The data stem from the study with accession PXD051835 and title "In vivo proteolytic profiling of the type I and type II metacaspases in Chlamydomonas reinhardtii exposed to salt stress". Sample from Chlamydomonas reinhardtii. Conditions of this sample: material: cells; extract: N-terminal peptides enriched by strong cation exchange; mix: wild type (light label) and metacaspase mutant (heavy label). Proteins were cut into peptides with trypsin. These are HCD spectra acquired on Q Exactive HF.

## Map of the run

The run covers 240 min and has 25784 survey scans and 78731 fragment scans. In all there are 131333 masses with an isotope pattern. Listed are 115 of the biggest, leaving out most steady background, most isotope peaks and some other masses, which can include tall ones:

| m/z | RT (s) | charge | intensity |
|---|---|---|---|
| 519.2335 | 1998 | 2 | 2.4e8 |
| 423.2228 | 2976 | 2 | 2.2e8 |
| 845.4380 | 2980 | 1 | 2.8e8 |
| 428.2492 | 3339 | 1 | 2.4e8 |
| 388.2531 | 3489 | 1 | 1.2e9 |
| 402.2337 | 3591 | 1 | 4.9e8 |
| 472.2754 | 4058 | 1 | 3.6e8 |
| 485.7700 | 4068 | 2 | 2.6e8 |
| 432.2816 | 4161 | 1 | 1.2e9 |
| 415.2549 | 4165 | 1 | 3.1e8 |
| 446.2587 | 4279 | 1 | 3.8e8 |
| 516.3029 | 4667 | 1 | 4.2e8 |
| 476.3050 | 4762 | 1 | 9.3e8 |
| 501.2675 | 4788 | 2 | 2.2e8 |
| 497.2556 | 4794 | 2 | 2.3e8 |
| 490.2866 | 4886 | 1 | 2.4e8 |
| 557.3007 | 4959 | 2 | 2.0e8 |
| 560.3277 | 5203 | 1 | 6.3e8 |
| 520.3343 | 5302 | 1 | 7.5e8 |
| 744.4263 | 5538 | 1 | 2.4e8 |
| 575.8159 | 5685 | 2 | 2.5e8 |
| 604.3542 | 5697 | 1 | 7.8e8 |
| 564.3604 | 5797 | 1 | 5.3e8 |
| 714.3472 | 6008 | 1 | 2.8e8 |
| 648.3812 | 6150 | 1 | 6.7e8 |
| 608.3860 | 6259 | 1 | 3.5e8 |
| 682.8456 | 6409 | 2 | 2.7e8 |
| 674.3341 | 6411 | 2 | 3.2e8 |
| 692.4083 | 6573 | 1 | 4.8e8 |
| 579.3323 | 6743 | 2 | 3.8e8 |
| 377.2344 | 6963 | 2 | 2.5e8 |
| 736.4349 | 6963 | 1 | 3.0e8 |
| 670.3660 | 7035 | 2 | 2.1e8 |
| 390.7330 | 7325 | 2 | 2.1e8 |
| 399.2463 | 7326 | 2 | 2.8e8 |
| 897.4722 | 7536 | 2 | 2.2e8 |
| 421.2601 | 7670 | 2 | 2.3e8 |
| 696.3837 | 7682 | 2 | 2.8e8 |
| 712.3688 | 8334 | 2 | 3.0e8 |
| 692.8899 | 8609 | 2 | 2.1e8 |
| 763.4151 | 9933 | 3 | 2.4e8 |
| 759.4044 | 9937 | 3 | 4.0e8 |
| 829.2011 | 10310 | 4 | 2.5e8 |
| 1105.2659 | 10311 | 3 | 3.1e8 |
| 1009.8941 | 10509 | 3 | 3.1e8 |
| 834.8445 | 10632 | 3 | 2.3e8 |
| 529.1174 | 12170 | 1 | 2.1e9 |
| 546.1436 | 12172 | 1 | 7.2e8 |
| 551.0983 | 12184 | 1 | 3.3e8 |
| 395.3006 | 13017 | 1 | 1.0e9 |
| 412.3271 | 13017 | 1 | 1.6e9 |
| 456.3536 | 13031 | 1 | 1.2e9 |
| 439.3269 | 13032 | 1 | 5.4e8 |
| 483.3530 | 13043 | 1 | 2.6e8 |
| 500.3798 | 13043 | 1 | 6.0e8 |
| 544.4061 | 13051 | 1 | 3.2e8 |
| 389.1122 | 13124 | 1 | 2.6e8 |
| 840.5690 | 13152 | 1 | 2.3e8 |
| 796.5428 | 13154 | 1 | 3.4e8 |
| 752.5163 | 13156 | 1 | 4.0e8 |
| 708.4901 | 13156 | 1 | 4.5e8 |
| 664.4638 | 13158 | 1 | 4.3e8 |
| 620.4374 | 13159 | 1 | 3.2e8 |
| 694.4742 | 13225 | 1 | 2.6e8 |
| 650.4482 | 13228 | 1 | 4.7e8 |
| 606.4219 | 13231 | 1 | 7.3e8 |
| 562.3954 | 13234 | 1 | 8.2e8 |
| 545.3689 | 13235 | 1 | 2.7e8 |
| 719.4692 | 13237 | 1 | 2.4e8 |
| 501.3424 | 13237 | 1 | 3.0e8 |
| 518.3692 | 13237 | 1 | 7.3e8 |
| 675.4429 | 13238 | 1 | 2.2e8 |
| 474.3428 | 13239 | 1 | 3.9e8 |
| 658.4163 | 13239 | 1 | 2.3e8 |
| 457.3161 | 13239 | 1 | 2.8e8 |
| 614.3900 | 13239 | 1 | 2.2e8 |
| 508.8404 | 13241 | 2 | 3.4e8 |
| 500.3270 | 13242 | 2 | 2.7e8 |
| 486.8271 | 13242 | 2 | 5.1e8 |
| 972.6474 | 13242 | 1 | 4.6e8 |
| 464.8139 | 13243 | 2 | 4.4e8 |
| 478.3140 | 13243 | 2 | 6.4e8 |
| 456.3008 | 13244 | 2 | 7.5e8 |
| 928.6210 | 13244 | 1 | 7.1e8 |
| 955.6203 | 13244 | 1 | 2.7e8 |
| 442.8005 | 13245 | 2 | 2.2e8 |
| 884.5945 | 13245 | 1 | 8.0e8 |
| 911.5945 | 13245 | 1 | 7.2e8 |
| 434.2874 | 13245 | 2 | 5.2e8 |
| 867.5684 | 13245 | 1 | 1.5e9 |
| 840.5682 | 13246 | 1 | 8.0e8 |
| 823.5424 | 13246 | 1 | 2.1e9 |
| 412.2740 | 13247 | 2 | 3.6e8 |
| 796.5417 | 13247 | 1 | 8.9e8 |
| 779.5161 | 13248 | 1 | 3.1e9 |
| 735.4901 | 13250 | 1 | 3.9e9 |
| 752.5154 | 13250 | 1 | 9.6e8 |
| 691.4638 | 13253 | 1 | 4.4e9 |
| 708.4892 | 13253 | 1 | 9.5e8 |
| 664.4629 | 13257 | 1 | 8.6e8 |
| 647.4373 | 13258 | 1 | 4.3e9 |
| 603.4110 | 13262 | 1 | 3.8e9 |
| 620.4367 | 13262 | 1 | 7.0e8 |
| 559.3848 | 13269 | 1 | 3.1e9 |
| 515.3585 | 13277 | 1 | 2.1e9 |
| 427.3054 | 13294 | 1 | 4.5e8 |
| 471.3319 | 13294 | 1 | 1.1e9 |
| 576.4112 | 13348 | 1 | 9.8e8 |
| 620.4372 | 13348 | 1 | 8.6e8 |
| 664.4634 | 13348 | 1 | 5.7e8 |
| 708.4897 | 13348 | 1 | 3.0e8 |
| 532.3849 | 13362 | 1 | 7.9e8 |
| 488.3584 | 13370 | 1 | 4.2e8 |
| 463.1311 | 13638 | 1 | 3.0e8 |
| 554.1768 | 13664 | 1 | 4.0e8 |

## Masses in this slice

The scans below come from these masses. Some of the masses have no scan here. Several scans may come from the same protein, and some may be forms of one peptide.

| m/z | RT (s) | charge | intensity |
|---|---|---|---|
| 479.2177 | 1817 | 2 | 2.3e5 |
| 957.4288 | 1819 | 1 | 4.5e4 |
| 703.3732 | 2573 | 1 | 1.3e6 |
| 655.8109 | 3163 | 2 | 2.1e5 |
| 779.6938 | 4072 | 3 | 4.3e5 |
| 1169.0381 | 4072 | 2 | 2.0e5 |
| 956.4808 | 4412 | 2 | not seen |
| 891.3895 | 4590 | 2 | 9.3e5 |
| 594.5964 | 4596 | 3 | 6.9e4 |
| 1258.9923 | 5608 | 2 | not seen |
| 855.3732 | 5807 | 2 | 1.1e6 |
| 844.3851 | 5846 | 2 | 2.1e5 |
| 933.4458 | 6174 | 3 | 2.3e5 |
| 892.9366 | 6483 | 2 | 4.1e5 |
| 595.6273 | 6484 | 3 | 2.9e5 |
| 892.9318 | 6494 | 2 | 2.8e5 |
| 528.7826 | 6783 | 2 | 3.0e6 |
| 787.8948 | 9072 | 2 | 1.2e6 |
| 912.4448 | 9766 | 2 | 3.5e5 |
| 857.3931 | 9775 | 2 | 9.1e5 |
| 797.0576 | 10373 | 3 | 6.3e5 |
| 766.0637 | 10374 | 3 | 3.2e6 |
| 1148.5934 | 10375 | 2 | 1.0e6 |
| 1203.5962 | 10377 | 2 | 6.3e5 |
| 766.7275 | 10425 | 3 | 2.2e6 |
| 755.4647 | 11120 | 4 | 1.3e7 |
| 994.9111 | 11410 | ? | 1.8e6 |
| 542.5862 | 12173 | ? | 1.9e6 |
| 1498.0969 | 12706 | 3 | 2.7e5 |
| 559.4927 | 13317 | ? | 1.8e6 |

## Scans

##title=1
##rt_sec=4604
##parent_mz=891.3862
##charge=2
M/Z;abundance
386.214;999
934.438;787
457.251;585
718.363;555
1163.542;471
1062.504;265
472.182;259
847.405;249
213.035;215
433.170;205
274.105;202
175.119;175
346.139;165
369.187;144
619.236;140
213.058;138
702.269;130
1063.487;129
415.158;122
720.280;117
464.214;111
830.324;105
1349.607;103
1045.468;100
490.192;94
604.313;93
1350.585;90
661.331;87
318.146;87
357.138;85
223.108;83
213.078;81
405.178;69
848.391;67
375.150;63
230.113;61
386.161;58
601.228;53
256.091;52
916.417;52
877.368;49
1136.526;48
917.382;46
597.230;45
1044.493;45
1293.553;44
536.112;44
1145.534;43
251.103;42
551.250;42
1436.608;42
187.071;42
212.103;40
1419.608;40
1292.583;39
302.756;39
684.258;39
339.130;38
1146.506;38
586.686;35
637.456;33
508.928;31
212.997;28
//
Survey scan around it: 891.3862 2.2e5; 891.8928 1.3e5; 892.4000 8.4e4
Top candidate: [Gln->pyro-Glu]-QAYSGETQSEGGFAPNR - 99%
Source protein: Oxygen-evolving enhancer protein 2, chloroplastic (PSBP, P11471)
What each peak is:
y1	175.12
y3	386.21
y4	457.25
y7	718.36
y8	847.41
y9	934.44
y10	1062.50
y11	1163.54
y12	1292.58
y13	1349.61
b3	346.14
b4	433.17
b5	490.19
b6	619.24
b7	720.28
y3-NH3	369.19
y10-H2O	1044.49
y10-NH3	1045.47
y11-H2O	1145.53
y11-NH3	1146.51
y14-NH3	1419.61
b4-H2O	415.16
b5-H2O	472.18
b6-H2O	601.23
b7-H2O	702.27
b8-H2O	830.32
a3	318.15
a4	405.18
internal GE	187.07
internal PN	212.10
internal YS-CO	223.11
internal TQ	230.11
internal YS	251.10
internal SGE-H2O	256.09
internal SGE	274.11
internal SGET	375.15

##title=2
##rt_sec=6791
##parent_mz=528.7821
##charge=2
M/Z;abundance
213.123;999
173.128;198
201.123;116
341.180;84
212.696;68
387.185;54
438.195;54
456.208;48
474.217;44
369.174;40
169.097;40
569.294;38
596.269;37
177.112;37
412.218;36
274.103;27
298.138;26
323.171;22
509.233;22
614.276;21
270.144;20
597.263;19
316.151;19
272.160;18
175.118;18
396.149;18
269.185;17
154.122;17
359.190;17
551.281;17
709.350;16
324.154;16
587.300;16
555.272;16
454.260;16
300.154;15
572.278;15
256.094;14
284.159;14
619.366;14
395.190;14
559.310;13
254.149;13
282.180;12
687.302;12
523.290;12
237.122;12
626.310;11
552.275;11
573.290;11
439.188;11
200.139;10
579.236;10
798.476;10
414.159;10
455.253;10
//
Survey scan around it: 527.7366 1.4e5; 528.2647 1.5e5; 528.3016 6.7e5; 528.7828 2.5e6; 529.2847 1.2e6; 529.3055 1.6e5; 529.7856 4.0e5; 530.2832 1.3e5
Top candidate: SLADSIVSAPP - 90%
Source protein: Uncharacterized protein (CHLRE_06g278125v5, A0A2K3DNX1)
What each peak is:
y2	213.12
y3	284.16
b2	201.12
b3	272.16
b4	387.19
b5	474.22
b6	587.30
b3-H2O	254.15
b4-H2O	369.17
b5-H2O	456.21
b6-H2O	569.29
a2	173.13
a4	359.19
a6	559.31
internal AP	169.10
internal ADS-H2O	256.09
internal ADS	274.10
internal DSI-H2O	298.14
internal LAD	300.15
internal DSI	316.15

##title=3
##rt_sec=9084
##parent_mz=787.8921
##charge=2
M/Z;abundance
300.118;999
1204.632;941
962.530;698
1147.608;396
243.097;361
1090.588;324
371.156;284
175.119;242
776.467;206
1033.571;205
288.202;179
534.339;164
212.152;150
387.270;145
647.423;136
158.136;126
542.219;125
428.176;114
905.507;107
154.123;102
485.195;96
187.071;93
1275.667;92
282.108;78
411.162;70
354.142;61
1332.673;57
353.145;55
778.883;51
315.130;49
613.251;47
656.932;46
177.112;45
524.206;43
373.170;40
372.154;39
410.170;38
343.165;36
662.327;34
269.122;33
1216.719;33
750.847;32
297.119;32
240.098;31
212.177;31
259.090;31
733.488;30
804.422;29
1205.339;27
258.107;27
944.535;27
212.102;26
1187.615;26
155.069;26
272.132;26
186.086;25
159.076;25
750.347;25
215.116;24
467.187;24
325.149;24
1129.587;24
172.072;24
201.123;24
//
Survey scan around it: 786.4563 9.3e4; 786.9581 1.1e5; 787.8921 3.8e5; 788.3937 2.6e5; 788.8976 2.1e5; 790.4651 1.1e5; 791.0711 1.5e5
Top candidate: [Acetyl]-AEGAGGGAGEELFVLR - 99%
Source protein: TAFII55 protein conserved region domain-containing protein (CHLRE_01g011200v5, A0A2K3E5E8)
What each peak is:
y1	175.12
y2	288.20
y3	387.27
y4	534.34
y5	647.42
y6	776.47
y7	905.51
y8	962.53
y9	1033.57
y10	1090.59
y11	1147.61
y12	1204.63
y13	1275.67
b2	243.10
b3	300.12
b4	371.16
b5	428.18
b6	485.20
b7	542.22
b8	613.25
y11-H2O	1129.59
b3-H2O	282.11
b4-H2O	353.15
b5-H2O	410.17
b6-H2O	467.19
b7-H2O	524.21
precursor-H2O^2+	778.88
internal EG-CO	159.08
internal GGG	172.07
internal GAG	186.09
internal EG	187.07
internal EGA-H2O	240.10
internal EGA	258.11
internal EE	259.09
internal EGAG	315.13

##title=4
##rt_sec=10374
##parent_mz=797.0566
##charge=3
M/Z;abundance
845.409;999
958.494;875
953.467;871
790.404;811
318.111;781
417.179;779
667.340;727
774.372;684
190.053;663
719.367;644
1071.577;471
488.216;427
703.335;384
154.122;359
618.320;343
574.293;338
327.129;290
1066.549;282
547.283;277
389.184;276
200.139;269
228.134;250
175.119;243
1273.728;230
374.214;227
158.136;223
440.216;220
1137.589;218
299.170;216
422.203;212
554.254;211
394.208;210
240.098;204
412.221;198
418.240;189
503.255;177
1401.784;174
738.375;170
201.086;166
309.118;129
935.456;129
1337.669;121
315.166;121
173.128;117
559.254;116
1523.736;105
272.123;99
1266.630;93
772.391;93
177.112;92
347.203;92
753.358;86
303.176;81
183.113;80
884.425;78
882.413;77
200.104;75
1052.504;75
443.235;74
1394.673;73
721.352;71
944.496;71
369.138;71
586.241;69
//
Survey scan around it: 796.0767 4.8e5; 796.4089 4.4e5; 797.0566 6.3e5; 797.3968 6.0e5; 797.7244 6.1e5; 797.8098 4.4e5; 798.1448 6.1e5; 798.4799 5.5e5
Top candidate: [Gln->pyro-Glu]-QQSINLAQGEAEALYATAEATAR - 99%
Source protein: Band 7 domain-containing protein (CHLRE_19g750847v5, A0A2K3CNF3)
What each peak is:
y1	175.12
y3	347.20
y4	418.24
y5	547.28
y6	618.32
y7	719.37
y8	790.40
y9	953.47
y10	1066.55
y11	1137.59
y12	1266.63
y13	1337.67
y15	1523.74
b2	240.10
b3	327.13
b4	440.22
b5	554.25
b6	667.34
b7	738.38
b10	1052.50
y8-H2O	772.39
y9-H2O	935.46
y15-H2O^2+	753.36
b3-H2O	309.12
b4-H2O	422.20
b7-NH3	721.35
a4	412.22
internal AEA	272.12
internal NLA	299.17
internal SIN	315.17

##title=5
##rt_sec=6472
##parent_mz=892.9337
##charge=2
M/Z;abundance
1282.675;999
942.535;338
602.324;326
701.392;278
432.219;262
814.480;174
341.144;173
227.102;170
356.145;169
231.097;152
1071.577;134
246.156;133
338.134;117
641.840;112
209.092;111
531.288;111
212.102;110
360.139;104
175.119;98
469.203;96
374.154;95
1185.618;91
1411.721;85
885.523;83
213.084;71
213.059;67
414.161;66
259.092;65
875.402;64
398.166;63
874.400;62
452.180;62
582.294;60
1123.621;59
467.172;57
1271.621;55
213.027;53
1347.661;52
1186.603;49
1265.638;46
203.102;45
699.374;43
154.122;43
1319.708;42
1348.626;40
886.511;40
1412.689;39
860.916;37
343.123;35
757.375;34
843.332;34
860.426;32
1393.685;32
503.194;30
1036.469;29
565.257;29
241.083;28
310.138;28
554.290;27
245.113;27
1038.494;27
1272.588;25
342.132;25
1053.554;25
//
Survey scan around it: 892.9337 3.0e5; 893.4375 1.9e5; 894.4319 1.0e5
Top candidate: [Acetyl]-TTEEPNEGAIVAVGEAR - 99%
Source protein: Splicing factor 3A subunit 1 (CHLRE_06g307450v5, A0A2K3DRF1)
What each peak is:
y1	175.12
y2	246.16
y4	432.22
y5	531.29
y6	602.32
y7	701.39
y8	814.48
y9	885.52
y10	942.54
y11	1071.58
y12	1185.62
y13	1282.68
y13^2+	641.84
y14	1411.72
b2	245.11
b3	374.15
b4	503.19
b7	843.33
y13-NH3	1265.64
b2-H2O	227.10
b3-H2O	356.15
internal TE-CO	203.10
internal PN	212.10
internal TE	231.10
internal EE-H2O	241.08
internal EE	259.09
internal EPN	341.14
internal TEE	360.14
internal PNEG	398.17
internal PNEGA	469.20

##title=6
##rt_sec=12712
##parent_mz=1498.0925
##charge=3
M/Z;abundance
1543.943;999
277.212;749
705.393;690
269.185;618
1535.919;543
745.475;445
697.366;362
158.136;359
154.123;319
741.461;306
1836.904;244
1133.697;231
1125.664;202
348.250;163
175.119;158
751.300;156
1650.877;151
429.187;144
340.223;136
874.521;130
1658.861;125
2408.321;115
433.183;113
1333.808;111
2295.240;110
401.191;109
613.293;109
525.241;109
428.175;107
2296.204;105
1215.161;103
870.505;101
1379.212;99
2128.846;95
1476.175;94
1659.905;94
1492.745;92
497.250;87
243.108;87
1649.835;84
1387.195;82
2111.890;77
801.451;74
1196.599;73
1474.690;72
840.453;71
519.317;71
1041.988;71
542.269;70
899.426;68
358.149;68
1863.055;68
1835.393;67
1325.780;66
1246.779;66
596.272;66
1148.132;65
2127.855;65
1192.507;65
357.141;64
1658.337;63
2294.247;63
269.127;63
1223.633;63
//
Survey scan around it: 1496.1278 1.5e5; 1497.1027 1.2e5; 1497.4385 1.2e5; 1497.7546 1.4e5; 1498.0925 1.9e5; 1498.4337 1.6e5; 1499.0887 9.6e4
Top candidate: none found

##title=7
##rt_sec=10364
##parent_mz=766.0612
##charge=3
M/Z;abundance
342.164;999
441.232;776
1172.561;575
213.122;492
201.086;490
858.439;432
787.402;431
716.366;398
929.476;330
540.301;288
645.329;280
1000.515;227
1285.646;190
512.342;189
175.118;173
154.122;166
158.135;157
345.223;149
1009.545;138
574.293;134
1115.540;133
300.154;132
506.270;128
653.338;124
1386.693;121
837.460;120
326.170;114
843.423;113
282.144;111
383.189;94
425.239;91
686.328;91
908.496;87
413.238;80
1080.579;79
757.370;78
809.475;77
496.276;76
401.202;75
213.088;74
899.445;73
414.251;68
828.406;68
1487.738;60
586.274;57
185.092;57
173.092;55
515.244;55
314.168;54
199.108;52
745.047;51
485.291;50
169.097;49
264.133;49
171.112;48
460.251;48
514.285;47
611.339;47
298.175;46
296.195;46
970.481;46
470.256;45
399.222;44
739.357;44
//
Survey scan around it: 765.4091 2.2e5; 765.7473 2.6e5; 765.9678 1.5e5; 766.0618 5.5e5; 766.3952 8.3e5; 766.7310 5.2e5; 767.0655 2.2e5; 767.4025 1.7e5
Top candidate: VEGAASAAAAAAAAAAAAAAAAAAAAEGR - 90%
Source protein: SHSP domain-containing protein (CHLRE_14g616400v5, A0A2K3CXM3)
What each peak is:
y1	175.12
y6	574.29
y7	645.33
y8	716.37
y9	787.40
y10	858.44
y11	929.48
y12	1000.52
b6	515.24

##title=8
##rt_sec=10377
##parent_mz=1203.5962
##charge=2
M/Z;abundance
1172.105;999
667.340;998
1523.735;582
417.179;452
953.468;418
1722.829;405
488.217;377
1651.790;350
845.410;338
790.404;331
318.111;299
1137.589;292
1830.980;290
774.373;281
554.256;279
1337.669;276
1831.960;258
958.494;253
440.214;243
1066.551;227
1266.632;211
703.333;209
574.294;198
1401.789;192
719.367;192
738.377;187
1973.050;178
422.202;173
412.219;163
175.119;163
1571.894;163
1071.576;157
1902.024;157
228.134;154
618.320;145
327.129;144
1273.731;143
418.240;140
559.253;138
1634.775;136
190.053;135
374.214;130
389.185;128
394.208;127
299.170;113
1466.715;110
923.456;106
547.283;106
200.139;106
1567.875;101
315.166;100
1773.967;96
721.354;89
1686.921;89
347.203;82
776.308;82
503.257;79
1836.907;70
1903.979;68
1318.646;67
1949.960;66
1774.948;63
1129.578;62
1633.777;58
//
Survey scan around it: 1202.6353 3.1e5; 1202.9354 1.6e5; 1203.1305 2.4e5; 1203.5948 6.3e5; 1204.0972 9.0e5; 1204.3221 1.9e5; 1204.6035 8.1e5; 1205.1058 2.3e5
Relative to scan 4, this peptide measures about 17.03 Da heavier. The peaks in common include that scan's y7, y8, y9, y10, y11, y12, y13 and y15.
Top candidate: QQSINLAQGEAEALYATAEATAR - 99%
Source protein: Band 7 domain-containing protein (CHLRE_19g750847v5, A0A2K3CNF3)
What each peak is:
y1	175.12
y3	347.20
y4	418.24
y5	547.28
y6	618.32
y7	719.37
y8	790.40
y9	953.47
y10	1066.55
y11	1137.59
y12	1266.63
y13	1337.67
y14	1466.72
y15	1523.74
y16	1651.79
y17	1722.83
y19	1949.96
y16-H2O	1633.78
y16-NH3	1634.78
b3-NH3	327.13
b4-NH3	440.21
b5-NH3	554.26
b6-NH3	667.34
b7-NH3	738.38
b9-NH3	923.46
internal IN-CO	200.14
internal IN	228.13
internal NLA	299.17
internal SIN	315.17

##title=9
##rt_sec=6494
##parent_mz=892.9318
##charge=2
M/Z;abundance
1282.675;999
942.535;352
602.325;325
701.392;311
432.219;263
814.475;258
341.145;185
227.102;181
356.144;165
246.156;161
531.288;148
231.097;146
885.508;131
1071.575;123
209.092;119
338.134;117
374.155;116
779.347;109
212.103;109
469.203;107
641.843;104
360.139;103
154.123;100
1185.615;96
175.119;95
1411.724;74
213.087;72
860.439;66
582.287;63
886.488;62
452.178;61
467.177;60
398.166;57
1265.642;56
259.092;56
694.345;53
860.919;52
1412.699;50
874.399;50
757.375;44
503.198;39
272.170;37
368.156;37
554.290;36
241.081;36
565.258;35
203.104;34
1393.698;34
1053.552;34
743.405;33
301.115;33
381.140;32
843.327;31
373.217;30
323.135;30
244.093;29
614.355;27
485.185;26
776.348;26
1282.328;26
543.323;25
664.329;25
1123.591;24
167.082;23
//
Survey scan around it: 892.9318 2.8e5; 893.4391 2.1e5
Same precursor as scan 5 and at about the same time. The peaks in common include that scan's y8, y9, y10, y11, y12, y13, y13^2+ and y14.
Top candidate: [Acetyl]-TTEEPNEGAIVAVGEAR - 99%
Source protein: Splicing factor 3A subunit 1 (CHLRE_06g307450v5, A0A2K3DRF1)
What each peak is:
y1	175.12
y2	246.16
y4	432.22
y5	531.29
y6	602.33
y7	701.39
y8	814.48
y9	885.51
y10	942.54
y11	1071.58
y12	1185.62
y13	1282.68
y13^2+	641.84
y14	1411.72
b3	374.16
b4	503.20
b7	843.33
y13-NH3	1265.64
y14-H2O	1393.70
b2-H2O	227.10
b3-H2O	356.14
b4-H2O	485.19
internal TE-CO	203.10
internal PN	212.10
internal TE-H2O	213.09
internal TE	231.10
internal EE-H2O	241.08
internal NE	244.09
internal EE	259.09
internal NEG	301.12
internal EPN-H2O	323.14
internal EPN	341.15
internal TEE	360.14
internal PNEG	398.17
internal PNEGA	469.20
internal PNEGAI	582.29

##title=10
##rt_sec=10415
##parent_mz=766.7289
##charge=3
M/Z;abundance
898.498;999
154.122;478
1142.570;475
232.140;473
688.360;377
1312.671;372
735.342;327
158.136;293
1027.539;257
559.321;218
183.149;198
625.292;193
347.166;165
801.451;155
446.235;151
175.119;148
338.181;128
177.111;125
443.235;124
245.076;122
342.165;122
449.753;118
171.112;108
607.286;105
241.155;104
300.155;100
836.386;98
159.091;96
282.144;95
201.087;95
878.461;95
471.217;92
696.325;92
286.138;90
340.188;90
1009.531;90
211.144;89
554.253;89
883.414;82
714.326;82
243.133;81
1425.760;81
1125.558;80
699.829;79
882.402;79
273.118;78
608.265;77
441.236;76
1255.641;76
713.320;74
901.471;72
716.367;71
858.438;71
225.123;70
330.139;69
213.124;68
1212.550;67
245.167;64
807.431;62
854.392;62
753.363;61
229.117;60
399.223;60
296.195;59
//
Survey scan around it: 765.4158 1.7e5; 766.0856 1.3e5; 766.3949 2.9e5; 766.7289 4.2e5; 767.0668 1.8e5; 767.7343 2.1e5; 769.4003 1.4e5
Top candidate: VEGAASAAAAAAAAAAAAAAAAAAAAEGR isolated at M+2 - 60%; alternatively MENRPQAKSGGLDLLEELAAR - 15%; alternatively something else - 25%
More than one sequence is compatible with the scan.
Source protein: SHSP domain-containing protein (CHLRE_14g616400v5, A0A2K3CXM3), if the peptide is right
What each peak is, assuming the first:
y1	175.12
y2	232.14
y8	716.37
y10	858.44
b2	229.12
b3	286.14
y14-NH3	1125.56

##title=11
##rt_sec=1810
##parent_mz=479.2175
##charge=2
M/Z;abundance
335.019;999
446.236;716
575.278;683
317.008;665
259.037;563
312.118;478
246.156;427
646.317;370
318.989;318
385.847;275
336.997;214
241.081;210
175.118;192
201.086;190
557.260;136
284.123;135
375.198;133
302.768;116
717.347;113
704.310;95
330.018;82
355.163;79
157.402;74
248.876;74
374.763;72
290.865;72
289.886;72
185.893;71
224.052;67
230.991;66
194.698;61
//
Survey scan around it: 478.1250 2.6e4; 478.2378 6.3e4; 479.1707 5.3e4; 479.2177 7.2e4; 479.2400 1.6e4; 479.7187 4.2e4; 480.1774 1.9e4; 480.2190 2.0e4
Top candidate: [Gln->pyro-Glu]-QEAAEAEAR - 99%
Source protein: Kri1-like C-terminal domain-containing protein (CHLRE_10g441450v5, A0A2K3DAJ4)
What each peak is:
y1	175.12
y2	246.16
y3	375.20
y4	446.24
y5	575.28
y6	646.32
y7	717.35
b2	241.08
b3	312.12
y5-H2O	557.26
b2-NH3	224.05
a3	284.12
internal EA	201.09

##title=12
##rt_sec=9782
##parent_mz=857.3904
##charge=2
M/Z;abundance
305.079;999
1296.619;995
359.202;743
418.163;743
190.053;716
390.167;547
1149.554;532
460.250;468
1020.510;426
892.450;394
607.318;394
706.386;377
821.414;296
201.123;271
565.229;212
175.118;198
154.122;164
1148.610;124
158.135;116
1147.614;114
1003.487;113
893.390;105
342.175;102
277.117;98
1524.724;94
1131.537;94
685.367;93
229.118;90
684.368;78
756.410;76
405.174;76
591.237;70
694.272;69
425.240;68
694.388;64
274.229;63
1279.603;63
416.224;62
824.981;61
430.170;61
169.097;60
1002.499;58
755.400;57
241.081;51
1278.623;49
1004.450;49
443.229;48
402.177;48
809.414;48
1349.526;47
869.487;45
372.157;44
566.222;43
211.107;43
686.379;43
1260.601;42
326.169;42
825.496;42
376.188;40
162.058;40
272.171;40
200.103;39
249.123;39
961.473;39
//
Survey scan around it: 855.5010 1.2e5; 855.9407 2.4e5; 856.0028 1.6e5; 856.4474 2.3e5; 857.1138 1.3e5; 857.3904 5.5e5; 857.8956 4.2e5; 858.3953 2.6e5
Top candidate: [Acetyl]-M[Oxidation]DIFEQADVFTPSR - 99%
Source protein: Uncharacterized protein (CHLRE_01g037650v5, A0A2K3E7B0)
What each peak is:
y1	175.12
y3	359.20
y4	460.25
y5	607.32
y6	706.39
y7	821.41
y8	892.45
y9	1020.51
y10	1149.55
y11	1296.62
y13	1524.72
b1	190.05
b2	305.08
b3	418.16
b4	565.23
b5	694.27
y3-NH3	342.18
y9-H2O	1002.50
y9-NH3	1003.49
y10-H2O	1131.54
b2-CH4SO	241.08
a1	162.06
a3	390.17
internal QA	200.10
internal DI-CO	201.12
internal DI	229.12
internal FT	249.12
internal FE	277.12
internal DIF	376.19
internal FEQ	405.17

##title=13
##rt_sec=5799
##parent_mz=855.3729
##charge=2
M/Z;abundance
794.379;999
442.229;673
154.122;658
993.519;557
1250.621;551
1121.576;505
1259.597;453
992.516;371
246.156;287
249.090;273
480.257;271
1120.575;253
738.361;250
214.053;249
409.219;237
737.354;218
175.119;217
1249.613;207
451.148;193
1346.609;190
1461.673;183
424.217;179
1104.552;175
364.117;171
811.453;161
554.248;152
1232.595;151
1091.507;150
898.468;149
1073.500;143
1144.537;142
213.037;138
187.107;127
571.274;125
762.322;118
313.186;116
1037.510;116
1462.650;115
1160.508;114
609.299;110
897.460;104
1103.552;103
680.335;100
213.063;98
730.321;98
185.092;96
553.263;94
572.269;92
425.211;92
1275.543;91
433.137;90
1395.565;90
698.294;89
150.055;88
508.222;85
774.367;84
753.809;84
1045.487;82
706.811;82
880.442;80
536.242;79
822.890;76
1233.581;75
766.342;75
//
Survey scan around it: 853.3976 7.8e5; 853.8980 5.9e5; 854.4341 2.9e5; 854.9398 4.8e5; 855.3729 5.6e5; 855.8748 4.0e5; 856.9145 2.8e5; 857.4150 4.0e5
Top candidate: TM[Oxidation]DSPAGGLQLDGNQAP and a sodium ion in place of a proton (+21.982 Da), position not fixed by the fragments - 40%; alternatively something else - 60%
Source protein: shikimate kinase (CHLRE_10g436350v5, A0A2K3DA77), if the peptide is right
What each peak is:
y2	187.11
y11	1091.51
y13	1259.60
b2	249.09
b3	364.12
b4	451.15
y11-H2O	1073.50
y12-H2O	1144.54
b2-CH4SO	185.09
b4-H2O	433.14

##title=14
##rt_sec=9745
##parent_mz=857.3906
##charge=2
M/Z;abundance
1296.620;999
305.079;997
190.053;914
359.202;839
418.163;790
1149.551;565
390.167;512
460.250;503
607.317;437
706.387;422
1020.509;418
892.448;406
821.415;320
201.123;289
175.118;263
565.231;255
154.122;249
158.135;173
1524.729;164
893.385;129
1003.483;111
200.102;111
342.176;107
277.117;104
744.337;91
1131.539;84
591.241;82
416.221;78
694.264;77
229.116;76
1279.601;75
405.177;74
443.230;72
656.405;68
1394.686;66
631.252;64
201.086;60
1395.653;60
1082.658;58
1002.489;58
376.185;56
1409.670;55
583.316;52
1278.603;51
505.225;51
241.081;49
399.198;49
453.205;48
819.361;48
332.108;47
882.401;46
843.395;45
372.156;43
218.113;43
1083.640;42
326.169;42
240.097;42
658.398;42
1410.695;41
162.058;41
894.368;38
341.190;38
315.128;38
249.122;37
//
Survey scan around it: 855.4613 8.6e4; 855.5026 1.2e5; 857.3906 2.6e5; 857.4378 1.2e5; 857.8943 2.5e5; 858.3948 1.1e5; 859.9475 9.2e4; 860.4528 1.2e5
Same precursor as scan 12. Recurring here: scan 12's y5, y6, y7, y8, y9, y10, y11 and y13.
Top candidate: [Acetyl]-M[Oxidation]DIFEQADVFTPSR - 99%
Source protein: Uncharacterized protein (CHLRE_01g037650v5, A0A2K3E7B0)
What each peak is:
y1	175.12
y3	359.20
y4	460.25
y5	607.32
y6	706.39
y7	821.42
y8	892.45
y9	1020.51
y10	1149.55
y11	1296.62
y13	1524.73
b1	190.05
b2	305.08
b3	418.16
b4	565.23
y3-H2O	341.19
y3-NH3	342.18
y9-H2O	1002.49
y9-NH3	1003.48
y10-H2O	1131.54
y11-H2O	1278.60
y11-NH3	1279.60
b2-CH4SO	241.08
a1	162.06
a3	390.17
internal QA	200.10
internal DI-CO	201.12
internal DI	229.12
internal FT	249.12
internal FE	277.12
internal QAD	315.13
internal DIF	376.19
internal FEQ	405.18
internal DIFE	505.23

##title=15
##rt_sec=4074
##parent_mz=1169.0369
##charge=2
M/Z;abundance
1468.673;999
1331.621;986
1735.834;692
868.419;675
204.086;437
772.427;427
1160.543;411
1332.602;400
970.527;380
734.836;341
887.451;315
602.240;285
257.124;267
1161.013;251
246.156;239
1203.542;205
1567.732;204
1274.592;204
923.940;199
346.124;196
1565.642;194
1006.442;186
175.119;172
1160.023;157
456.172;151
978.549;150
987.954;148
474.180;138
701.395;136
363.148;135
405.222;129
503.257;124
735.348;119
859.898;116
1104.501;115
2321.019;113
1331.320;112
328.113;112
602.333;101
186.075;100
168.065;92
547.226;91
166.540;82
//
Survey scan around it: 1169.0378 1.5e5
Top candidate: [Acetyl]-SSEQQPAVHGANSDDAVVQEAR - 99%
Source protein: S-adenosyl-L-methionine-dependent methyltransferase (CHLRE_11g478300v5, A0A2K3D8H7)
What each peak is:
y1	175.12
y2	246.16
y4	503.26
y5	602.33
y6	701.40
y7	772.43
y8	887.45
y11	1203.54
y12	1274.59
y13	1331.62
y14	1468.67
y14^2+	734.84
y15	1567.73
y17	1735.83
y17^2+	868.42
y21^2+	1104.50
b3	346.12
b4	474.18
b5	602.24
b9	1006.44
b15	1565.64
y17-NH3^2+	859.90
y18-NH3^2+	923.94
y19-NH3^2+	987.95
b3-H2O	328.11
b4-H2O	456.17
precursor-H2O^2+	1160.02
precursor-NH3^2+	1160.54
internal QQ	257.12
internal PAVH	405.22

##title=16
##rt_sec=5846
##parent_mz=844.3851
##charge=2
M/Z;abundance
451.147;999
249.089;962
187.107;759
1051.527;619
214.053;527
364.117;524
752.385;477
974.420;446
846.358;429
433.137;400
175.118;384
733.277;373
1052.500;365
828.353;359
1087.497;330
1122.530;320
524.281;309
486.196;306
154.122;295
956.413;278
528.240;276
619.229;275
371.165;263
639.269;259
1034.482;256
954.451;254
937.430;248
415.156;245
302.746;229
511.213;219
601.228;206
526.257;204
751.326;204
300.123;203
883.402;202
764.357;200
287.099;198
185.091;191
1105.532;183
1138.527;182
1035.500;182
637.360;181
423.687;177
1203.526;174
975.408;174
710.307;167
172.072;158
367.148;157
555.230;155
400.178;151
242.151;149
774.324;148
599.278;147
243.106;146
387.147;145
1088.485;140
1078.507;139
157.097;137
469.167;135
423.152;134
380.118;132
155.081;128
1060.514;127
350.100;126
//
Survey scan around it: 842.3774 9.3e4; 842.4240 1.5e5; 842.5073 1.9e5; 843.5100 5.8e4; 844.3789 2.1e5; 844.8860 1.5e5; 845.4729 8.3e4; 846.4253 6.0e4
Top candidate: TM[Oxidation]DSPAGGLQLDGNQAP - 99%
Source protein: shikimate kinase (CHLRE_10g436350v5, A0A2K3DA77)
What each peak is:
y2	187.11
b2	249.09
b3	364.12
b4	451.15
b6	619.23
b8	733.28
b9	846.36
b10	974.42
b11	1087.50
y11-NH3	1052.50
b2-CH4SO	185.09
b4-CH4SO	387.15
b4-H2O	433.14
b6-H2O	601.23
b9-H2O	828.35
b10-H2O	956.41
b12-CH4SO	1138.53
a4	423.15
internal GN	172.07
internal LQ	242.15
internal NQ	243.11
internal DGN	287.10
internal M[Oxidation]DS	350.10
internal GNQA	371.17
internal LDGN	400.18
internal DGNQ	415.16
internal PAGGLQ	524.28

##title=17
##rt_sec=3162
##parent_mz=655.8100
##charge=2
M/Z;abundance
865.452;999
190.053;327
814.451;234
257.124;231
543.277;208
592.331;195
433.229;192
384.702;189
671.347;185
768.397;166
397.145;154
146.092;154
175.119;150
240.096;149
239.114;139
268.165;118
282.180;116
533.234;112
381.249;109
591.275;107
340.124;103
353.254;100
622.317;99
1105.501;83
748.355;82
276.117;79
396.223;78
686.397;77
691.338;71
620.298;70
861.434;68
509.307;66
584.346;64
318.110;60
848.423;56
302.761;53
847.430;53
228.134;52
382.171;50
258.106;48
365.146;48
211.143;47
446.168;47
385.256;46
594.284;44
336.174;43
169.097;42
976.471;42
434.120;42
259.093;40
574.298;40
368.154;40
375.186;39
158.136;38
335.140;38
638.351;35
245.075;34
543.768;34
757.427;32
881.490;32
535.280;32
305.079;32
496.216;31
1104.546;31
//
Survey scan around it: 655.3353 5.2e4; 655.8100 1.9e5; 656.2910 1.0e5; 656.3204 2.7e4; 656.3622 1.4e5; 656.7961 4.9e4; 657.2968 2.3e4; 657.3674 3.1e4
Top candidate: [Acetyl]-M[Oxidation]QQPPPGGGLDR - 99%
Source protein: Uncharacterized protein (CHLRE_13g575600v5, A0A2K3CZZ2)
What each peak is:
y1	175.12
y6	574.30
y7	671.35
y7^2+	336.17
y8	768.40
y8^2+	384.70
y9	865.45
y9^2+	433.23
b1	190.05
b2	318.11
b3	446.17
y9-H2O	847.43
y9-NH3	848.42
y10-NH3	976.47
y11-NH3	1104.55
b3-CH4SO	382.17
internal GGL	228.13

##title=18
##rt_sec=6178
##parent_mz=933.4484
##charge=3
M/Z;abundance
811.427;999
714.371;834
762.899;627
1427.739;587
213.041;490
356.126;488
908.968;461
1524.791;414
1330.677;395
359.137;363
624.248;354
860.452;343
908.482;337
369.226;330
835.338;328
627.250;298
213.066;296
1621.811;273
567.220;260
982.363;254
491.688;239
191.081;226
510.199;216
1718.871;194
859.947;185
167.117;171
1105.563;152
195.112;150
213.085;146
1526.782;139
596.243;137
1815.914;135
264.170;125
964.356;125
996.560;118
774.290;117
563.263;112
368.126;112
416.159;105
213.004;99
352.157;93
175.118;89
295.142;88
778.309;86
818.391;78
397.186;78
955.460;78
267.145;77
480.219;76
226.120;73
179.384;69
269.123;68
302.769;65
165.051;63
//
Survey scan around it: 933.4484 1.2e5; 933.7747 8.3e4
Top candidate: QPM[Oxidation]PGGGPGGMPPPPPPGASGGGGGGPPLPPR - 90%
Source protein: Splicing factor 3A subunit 1 (CHLRE_06g307450v5, A0A2K3DRF1)
What each peak is:
y1	175.12
y3	369.23
y13	1105.56
y16	1330.68
y17	1427.74
y17^2+	714.37
y18	1524.79
y18^2+	762.90
y19^2+	811.43
y20	1718.87
y20^2+	859.95
y21	1815.91
y21^2+	908.48
b2	226.12
b3-NH3	356.13
b5-NH3	510.20
b6-NH3	567.22
b7-NH3	624.25
b9-NH3	778.31
b10-NH3	835.34
internal PP-CO	167.12
internal PP	195.11
internal PGGG	269.12
internal M[Oxidation]PGG	359.14
y20^2+ isotope	860.45

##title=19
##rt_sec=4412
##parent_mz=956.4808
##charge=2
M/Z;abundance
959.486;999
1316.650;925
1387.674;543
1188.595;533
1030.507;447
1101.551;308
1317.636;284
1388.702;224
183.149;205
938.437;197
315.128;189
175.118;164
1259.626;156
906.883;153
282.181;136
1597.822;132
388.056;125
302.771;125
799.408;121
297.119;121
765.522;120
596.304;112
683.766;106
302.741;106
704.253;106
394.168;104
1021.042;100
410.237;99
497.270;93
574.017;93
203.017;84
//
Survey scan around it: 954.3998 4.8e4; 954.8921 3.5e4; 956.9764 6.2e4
Top candidate: EGQPLAGASAAPASGTSGGGLR - 90%
Source protein: Transcription elongation factor (CHLRE_09g386350v5, A8J1C2)
What each peak is:
y1	175.12
y11	959.49
y12	1030.51
y13	1101.55
y14	1188.60
y15	1259.63
y16	1316.65
y17	1387.67
y19	1597.82
y19^2+	799.41
b3	315.13
b6	596.30
b3-H2O	297.12
b4-H2O	394.17
internal PLA	282.18
internal QPLA	410.24
internal PLAGAS	497.27

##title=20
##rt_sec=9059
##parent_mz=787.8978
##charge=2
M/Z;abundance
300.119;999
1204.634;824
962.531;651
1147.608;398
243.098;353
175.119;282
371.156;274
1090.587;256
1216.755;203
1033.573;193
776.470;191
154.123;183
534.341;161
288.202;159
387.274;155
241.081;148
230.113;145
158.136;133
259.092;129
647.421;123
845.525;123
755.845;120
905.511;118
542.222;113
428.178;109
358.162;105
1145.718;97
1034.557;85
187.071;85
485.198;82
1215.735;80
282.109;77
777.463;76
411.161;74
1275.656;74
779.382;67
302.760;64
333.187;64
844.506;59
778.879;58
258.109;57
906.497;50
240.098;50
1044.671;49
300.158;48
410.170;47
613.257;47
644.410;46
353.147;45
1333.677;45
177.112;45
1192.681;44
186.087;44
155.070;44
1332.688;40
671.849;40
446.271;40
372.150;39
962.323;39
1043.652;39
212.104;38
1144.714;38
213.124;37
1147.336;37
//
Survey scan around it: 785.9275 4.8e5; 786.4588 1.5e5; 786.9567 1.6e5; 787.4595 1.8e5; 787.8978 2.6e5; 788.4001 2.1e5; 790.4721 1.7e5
Same precursor as scan 3 and at about the same time. Shared peaks include that scan's y6, y7, y8, y9, y10, y11, y12 and y13.
Top candidate: [Acetyl]-AEGAGGGAGEELFVLR - 99%
Source protein: TAFII55 protein conserved region domain-containing protein (CHLRE_01g011200v5, A0A2K3E5E8)
What each peak is:
y1	175.12
y2	288.20
y3	387.27
y4	534.34
y5	647.42
y6	776.47
y7	905.51
y8	962.53
y9	1033.57
y10	1090.59
y11	1147.61
y12	1204.63
y13	1275.66
y14	1332.69
b2	243.10
b3	300.12
b4	371.16
b5	428.18
b6	485.20
b7	542.22
b8	613.26
b3-H2O	282.11
b4-H2O	353.15
b5-H2O	410.17
precursor-H2O^2+	778.88
precursor-NH3^2+	779.38
internal GAG	186.09
internal EG	187.07
internal EGA-H2O	240.10
internal EE-H2O	241.08
internal EGA	258.11
internal EE	259.09

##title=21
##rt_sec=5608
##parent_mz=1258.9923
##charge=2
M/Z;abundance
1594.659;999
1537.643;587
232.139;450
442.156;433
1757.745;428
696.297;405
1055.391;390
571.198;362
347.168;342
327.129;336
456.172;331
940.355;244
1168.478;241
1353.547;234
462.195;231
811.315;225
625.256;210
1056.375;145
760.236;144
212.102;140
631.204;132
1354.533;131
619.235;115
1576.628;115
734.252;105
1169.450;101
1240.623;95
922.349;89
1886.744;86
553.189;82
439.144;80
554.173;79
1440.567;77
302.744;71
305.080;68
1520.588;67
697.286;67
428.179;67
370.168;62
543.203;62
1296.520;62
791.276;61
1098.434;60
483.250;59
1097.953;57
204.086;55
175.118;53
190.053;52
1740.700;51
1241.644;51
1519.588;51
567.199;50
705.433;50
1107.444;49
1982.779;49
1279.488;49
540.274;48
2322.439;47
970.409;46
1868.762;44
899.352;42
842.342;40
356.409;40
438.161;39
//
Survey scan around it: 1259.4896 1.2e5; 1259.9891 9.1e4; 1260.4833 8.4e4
Top candidate: [Acetyl]-M[Oxidation]DPNDEYGPSGQIDEDAYDDGR - 99%
Source protein: Uncharacterized protein (CHLRE_06g278125v5, A0A2K3DNX1)
What each peak is:
y1	175.12
y2	232.14
y3	347.17
y4	462.20
y5	625.26
y6	696.30
y7	811.32
y8	940.36
y9	1055.39
y10	1168.48
y11	1296.52
y12	1353.55
y13	1440.57
y14	1537.64
y15	1594.66
y16	1757.75
y17	1886.74
b1	190.05
b2	305.08
b5	631.20
b6	760.24
y8-H2O	922.35
y11-NH3	1279.49
y14-NH3	1520.59
y15-H2O	1576.63
y16-NH3	1740.70
y17-H2O	1868.76
y20-H2O^2+	1097.95
y20-NH3^2+	1098.43
internal PN	212.10
internal DPN	327.13
internal DPND	442.16
internal PNDE	456.17
internal PNDEY	619.24

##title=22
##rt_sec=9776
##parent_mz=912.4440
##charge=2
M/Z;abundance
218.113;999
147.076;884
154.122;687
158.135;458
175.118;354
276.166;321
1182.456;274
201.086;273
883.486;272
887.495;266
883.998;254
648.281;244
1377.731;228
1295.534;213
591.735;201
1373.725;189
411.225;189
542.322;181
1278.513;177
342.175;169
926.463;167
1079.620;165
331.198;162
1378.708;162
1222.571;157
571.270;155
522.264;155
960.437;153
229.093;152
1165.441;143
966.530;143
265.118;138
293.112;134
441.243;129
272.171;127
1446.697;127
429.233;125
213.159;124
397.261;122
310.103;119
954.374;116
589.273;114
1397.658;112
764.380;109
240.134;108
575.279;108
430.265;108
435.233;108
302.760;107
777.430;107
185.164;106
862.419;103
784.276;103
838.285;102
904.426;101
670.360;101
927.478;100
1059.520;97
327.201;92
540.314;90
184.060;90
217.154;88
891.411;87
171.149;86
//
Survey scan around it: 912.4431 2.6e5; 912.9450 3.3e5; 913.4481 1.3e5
Top candidate: YEDNFDAVNNLVVIAQ - 99%
Source protein: Oxygen-evolving enhancer protein 2, chloroplastic (PSBP, P11471)
What each peak is:
y1	147.08
y2	218.11
y3	331.20
y4	430.27
b2	293.11
b6	784.28
b8	954.37
b10	1182.46
y2-NH3	201.09
b7-NH3	838.29
b10-NH3	1165.44
b11-NH3	1278.51
a2	265.12
internal NLV	327.20
internal NNL	342.18
internal VNNL	441.24

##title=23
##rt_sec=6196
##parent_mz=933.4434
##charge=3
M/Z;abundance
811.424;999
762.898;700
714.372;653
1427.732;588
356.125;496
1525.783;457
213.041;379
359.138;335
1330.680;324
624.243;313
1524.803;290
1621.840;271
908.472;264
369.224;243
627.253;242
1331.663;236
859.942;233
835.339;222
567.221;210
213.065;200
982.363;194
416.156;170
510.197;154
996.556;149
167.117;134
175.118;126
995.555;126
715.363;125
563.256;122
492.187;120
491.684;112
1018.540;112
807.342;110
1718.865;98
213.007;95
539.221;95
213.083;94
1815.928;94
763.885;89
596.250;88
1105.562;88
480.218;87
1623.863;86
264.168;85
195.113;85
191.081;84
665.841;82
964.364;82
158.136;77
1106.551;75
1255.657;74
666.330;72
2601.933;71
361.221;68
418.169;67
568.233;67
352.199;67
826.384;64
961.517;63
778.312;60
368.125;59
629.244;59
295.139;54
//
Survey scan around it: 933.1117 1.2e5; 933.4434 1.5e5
The same precursor as scan 18 and at about the same time. Recurring here: scan 18's y17^2+, y18, y18^2+, y19^2+, y20, y20^2+, y21 and y21^2+.
Top candidate: QPM[Oxidation]PGGGPGGMPPPPPPGASGGGGGGPPLPPR - 90%
Source protein: Splicing factor 3A subunit 1 (CHLRE_06g307450v5, A0A2K3DRF1)
What each peak is:
y1	175.12
y3	369.22
y11	961.52
y12	1018.54
y13	1105.56
y16	1330.68
y16^2+	665.84
y17	1427.73
y17^2+	714.37
y18	1524.80
y18^2+	762.90
y19	1621.84
y19^2+	811.42
y20	1718.87
y20^2+	859.94
y21	1815.93
y21^2+	908.47
y3-NH3	352.20
b3-NH3	356.13
b5-NH3	510.20
b6-NH3	567.22
b7-NH3	624.24
b9-NH3	778.31
b10-NH3	835.34
internal PP-CO	167.12
internal PP	195.11
internal M[Oxidation]PGG	359.14

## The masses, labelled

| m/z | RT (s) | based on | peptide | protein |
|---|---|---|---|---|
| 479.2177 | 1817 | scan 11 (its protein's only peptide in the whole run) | [Gln->pyro-Glu]-QEAAEAEAR | Kri1-like C-terminal domain-containing protein (A0A2K3DAJ4) (rests on one peptide) |
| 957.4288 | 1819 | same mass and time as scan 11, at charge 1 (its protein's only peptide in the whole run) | [Gln->pyro-Glu]-QEAAEAEAR | Kri1-like C-terminal domain-containing protein (A0A2K3DAJ4) (rests on one peptide) |
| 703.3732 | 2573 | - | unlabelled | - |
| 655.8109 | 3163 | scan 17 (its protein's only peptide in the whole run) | [Acetyl]-M[Oxidation]QQPPPGGGLDR | Uncharacterized protein (A0A2K3CZZ2) (rests on one peptide) |
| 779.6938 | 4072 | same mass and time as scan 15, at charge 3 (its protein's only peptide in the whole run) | [Acetyl]-SSEQQPAVHGANSDDAVVQEAR | S-adenosyl-L-methionine-dependent methyltransferase (A0A2K3D8H7) (rests on one peptide) |
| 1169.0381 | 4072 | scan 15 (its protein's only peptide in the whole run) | [Acetyl]-SSEQQPAVHGANSDDAVVQEAR | S-adenosyl-L-methionine-dependent methyltransferase (A0A2K3D8H7) (rests on one peptide) |
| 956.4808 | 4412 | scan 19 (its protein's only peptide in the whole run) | EGQPLAGASAAPASGTSGGGLR | Transcription elongation factor (A8J1C2) (rests on one peptide) |
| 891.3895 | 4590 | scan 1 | [Gln->pyro-Glu]-QAYSGETQSEGGFAPNR | PSBP |
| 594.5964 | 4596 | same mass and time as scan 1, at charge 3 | [Gln->pyro-Glu]-QAYSGETQSEGGFAPNR | PSBP |
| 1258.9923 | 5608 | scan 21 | [Acetyl]-M[Oxidation]DPNDEYGPSGQIDEDAYDDGR | Uncharacterized protein (A0A2K3DNX1) |
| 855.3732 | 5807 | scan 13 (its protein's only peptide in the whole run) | TM[Oxidation]DSPAGGLQLDGNQAP with a sodium ion in place of a proton (+21.982 Da) (unlocalised) (only a guess) | shikimate kinase (A0A2K3DA77), if the peptide is right (rests on one peptide) |
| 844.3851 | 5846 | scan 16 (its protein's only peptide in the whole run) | TM[Oxidation]DSPAGGLQLDGNQAP | shikimate kinase (A0A2K3DA77) (rests on one peptide) |
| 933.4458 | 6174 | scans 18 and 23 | QPM[Oxidation]PGGGPGGMPPPPPPGASGGGGGGPPLPPR | Splicing factor 3A subunit 1 (A0A2K3DRF1) |
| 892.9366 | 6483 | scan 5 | [Acetyl]-TTEEPNEGAIVAVGEAR | Splicing factor 3A subunit 1 (A0A2K3DRF1) |
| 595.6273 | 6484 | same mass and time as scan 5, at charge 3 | [Acetyl]-TTEEPNEGAIVAVGEAR | Splicing factor 3A subunit 1 (A0A2K3DRF1) |
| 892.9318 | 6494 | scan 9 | [Acetyl]-TTEEPNEGAIVAVGEAR | Splicing factor 3A subunit 1 (A0A2K3DRF1) |
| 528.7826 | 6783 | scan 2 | SLADSIVSAPP | Uncharacterized protein (A0A2K3DNX1) |
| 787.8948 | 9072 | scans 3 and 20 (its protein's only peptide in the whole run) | [Acetyl]-AEGAGGGAGEELFVLR | TAFII55 protein conserved region domain-containing protein (A0A2K3E5E8) (rests on one peptide) |
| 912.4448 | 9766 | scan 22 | YEDNFDAVNNLVVIAQ | PSBP |
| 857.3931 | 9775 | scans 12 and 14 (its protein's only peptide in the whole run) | [Acetyl]-M[Oxidation]DIFEQADVFTPSR | Uncharacterized protein (A0A2K3E7B0) (rests on one peptide) |
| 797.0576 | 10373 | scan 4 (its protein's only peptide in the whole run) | [Gln->pyro-Glu]-QQSINLAQGEAEALYATAEATAR | Band 7 domain-containing protein (A0A2K3CNF3) (rests on one peptide) |
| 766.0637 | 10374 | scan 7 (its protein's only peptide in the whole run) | VEGAASAAAAAAAAAAAAAAAAAAAAEGR | SHSP domain-containing protein (A0A2K3CXM3) (rests on one peptide) |
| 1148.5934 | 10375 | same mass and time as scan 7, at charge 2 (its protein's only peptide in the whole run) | VEGAASAAAAAAAAAAAAAAAAAAAAEGR | SHSP domain-containing protein (A0A2K3CXM3) (rests on one peptide) |
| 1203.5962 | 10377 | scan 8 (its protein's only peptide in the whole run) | QQSINLAQGEAEALYATAEATAR | Band 7 domain-containing protein (A0A2K3CNF3) (rests on one peptide) |
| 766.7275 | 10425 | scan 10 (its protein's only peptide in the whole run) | VEGAASAAAAAAAAAAAAAAAAAAAAEGR isolated at M+2 (uncertain) | SHSP domain-containing protein (A0A2K3CXM3), if the peptide is right (rests on one peptide) |
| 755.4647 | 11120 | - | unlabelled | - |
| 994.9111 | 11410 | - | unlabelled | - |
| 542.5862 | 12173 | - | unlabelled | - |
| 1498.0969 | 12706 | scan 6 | unlabelled | - |
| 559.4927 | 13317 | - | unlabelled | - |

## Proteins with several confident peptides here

- Scans 1 and 22: 2 peptides of Oxygen-evolving enhancer protein 2, chloroplastic (PSBP, P11471). These scans cover residues 106-121 and 148-164 of its 245 residues.
- Scans 2 and 21: 2 peptides of Uncharacterized protein (CHLRE_06g278125v5, A0A2K3DNX1). These scans cover residues 1-22 and 1228-1238 of its 1238 residues.
- Scans 5, 9, 18 and 23: 2 peptides of Splicing factor 3A subunit 1 (CHLRE_06g307450v5, A0A2K3DRF1). These scans cover residues 2-18 and 699-730 of its 858 residues.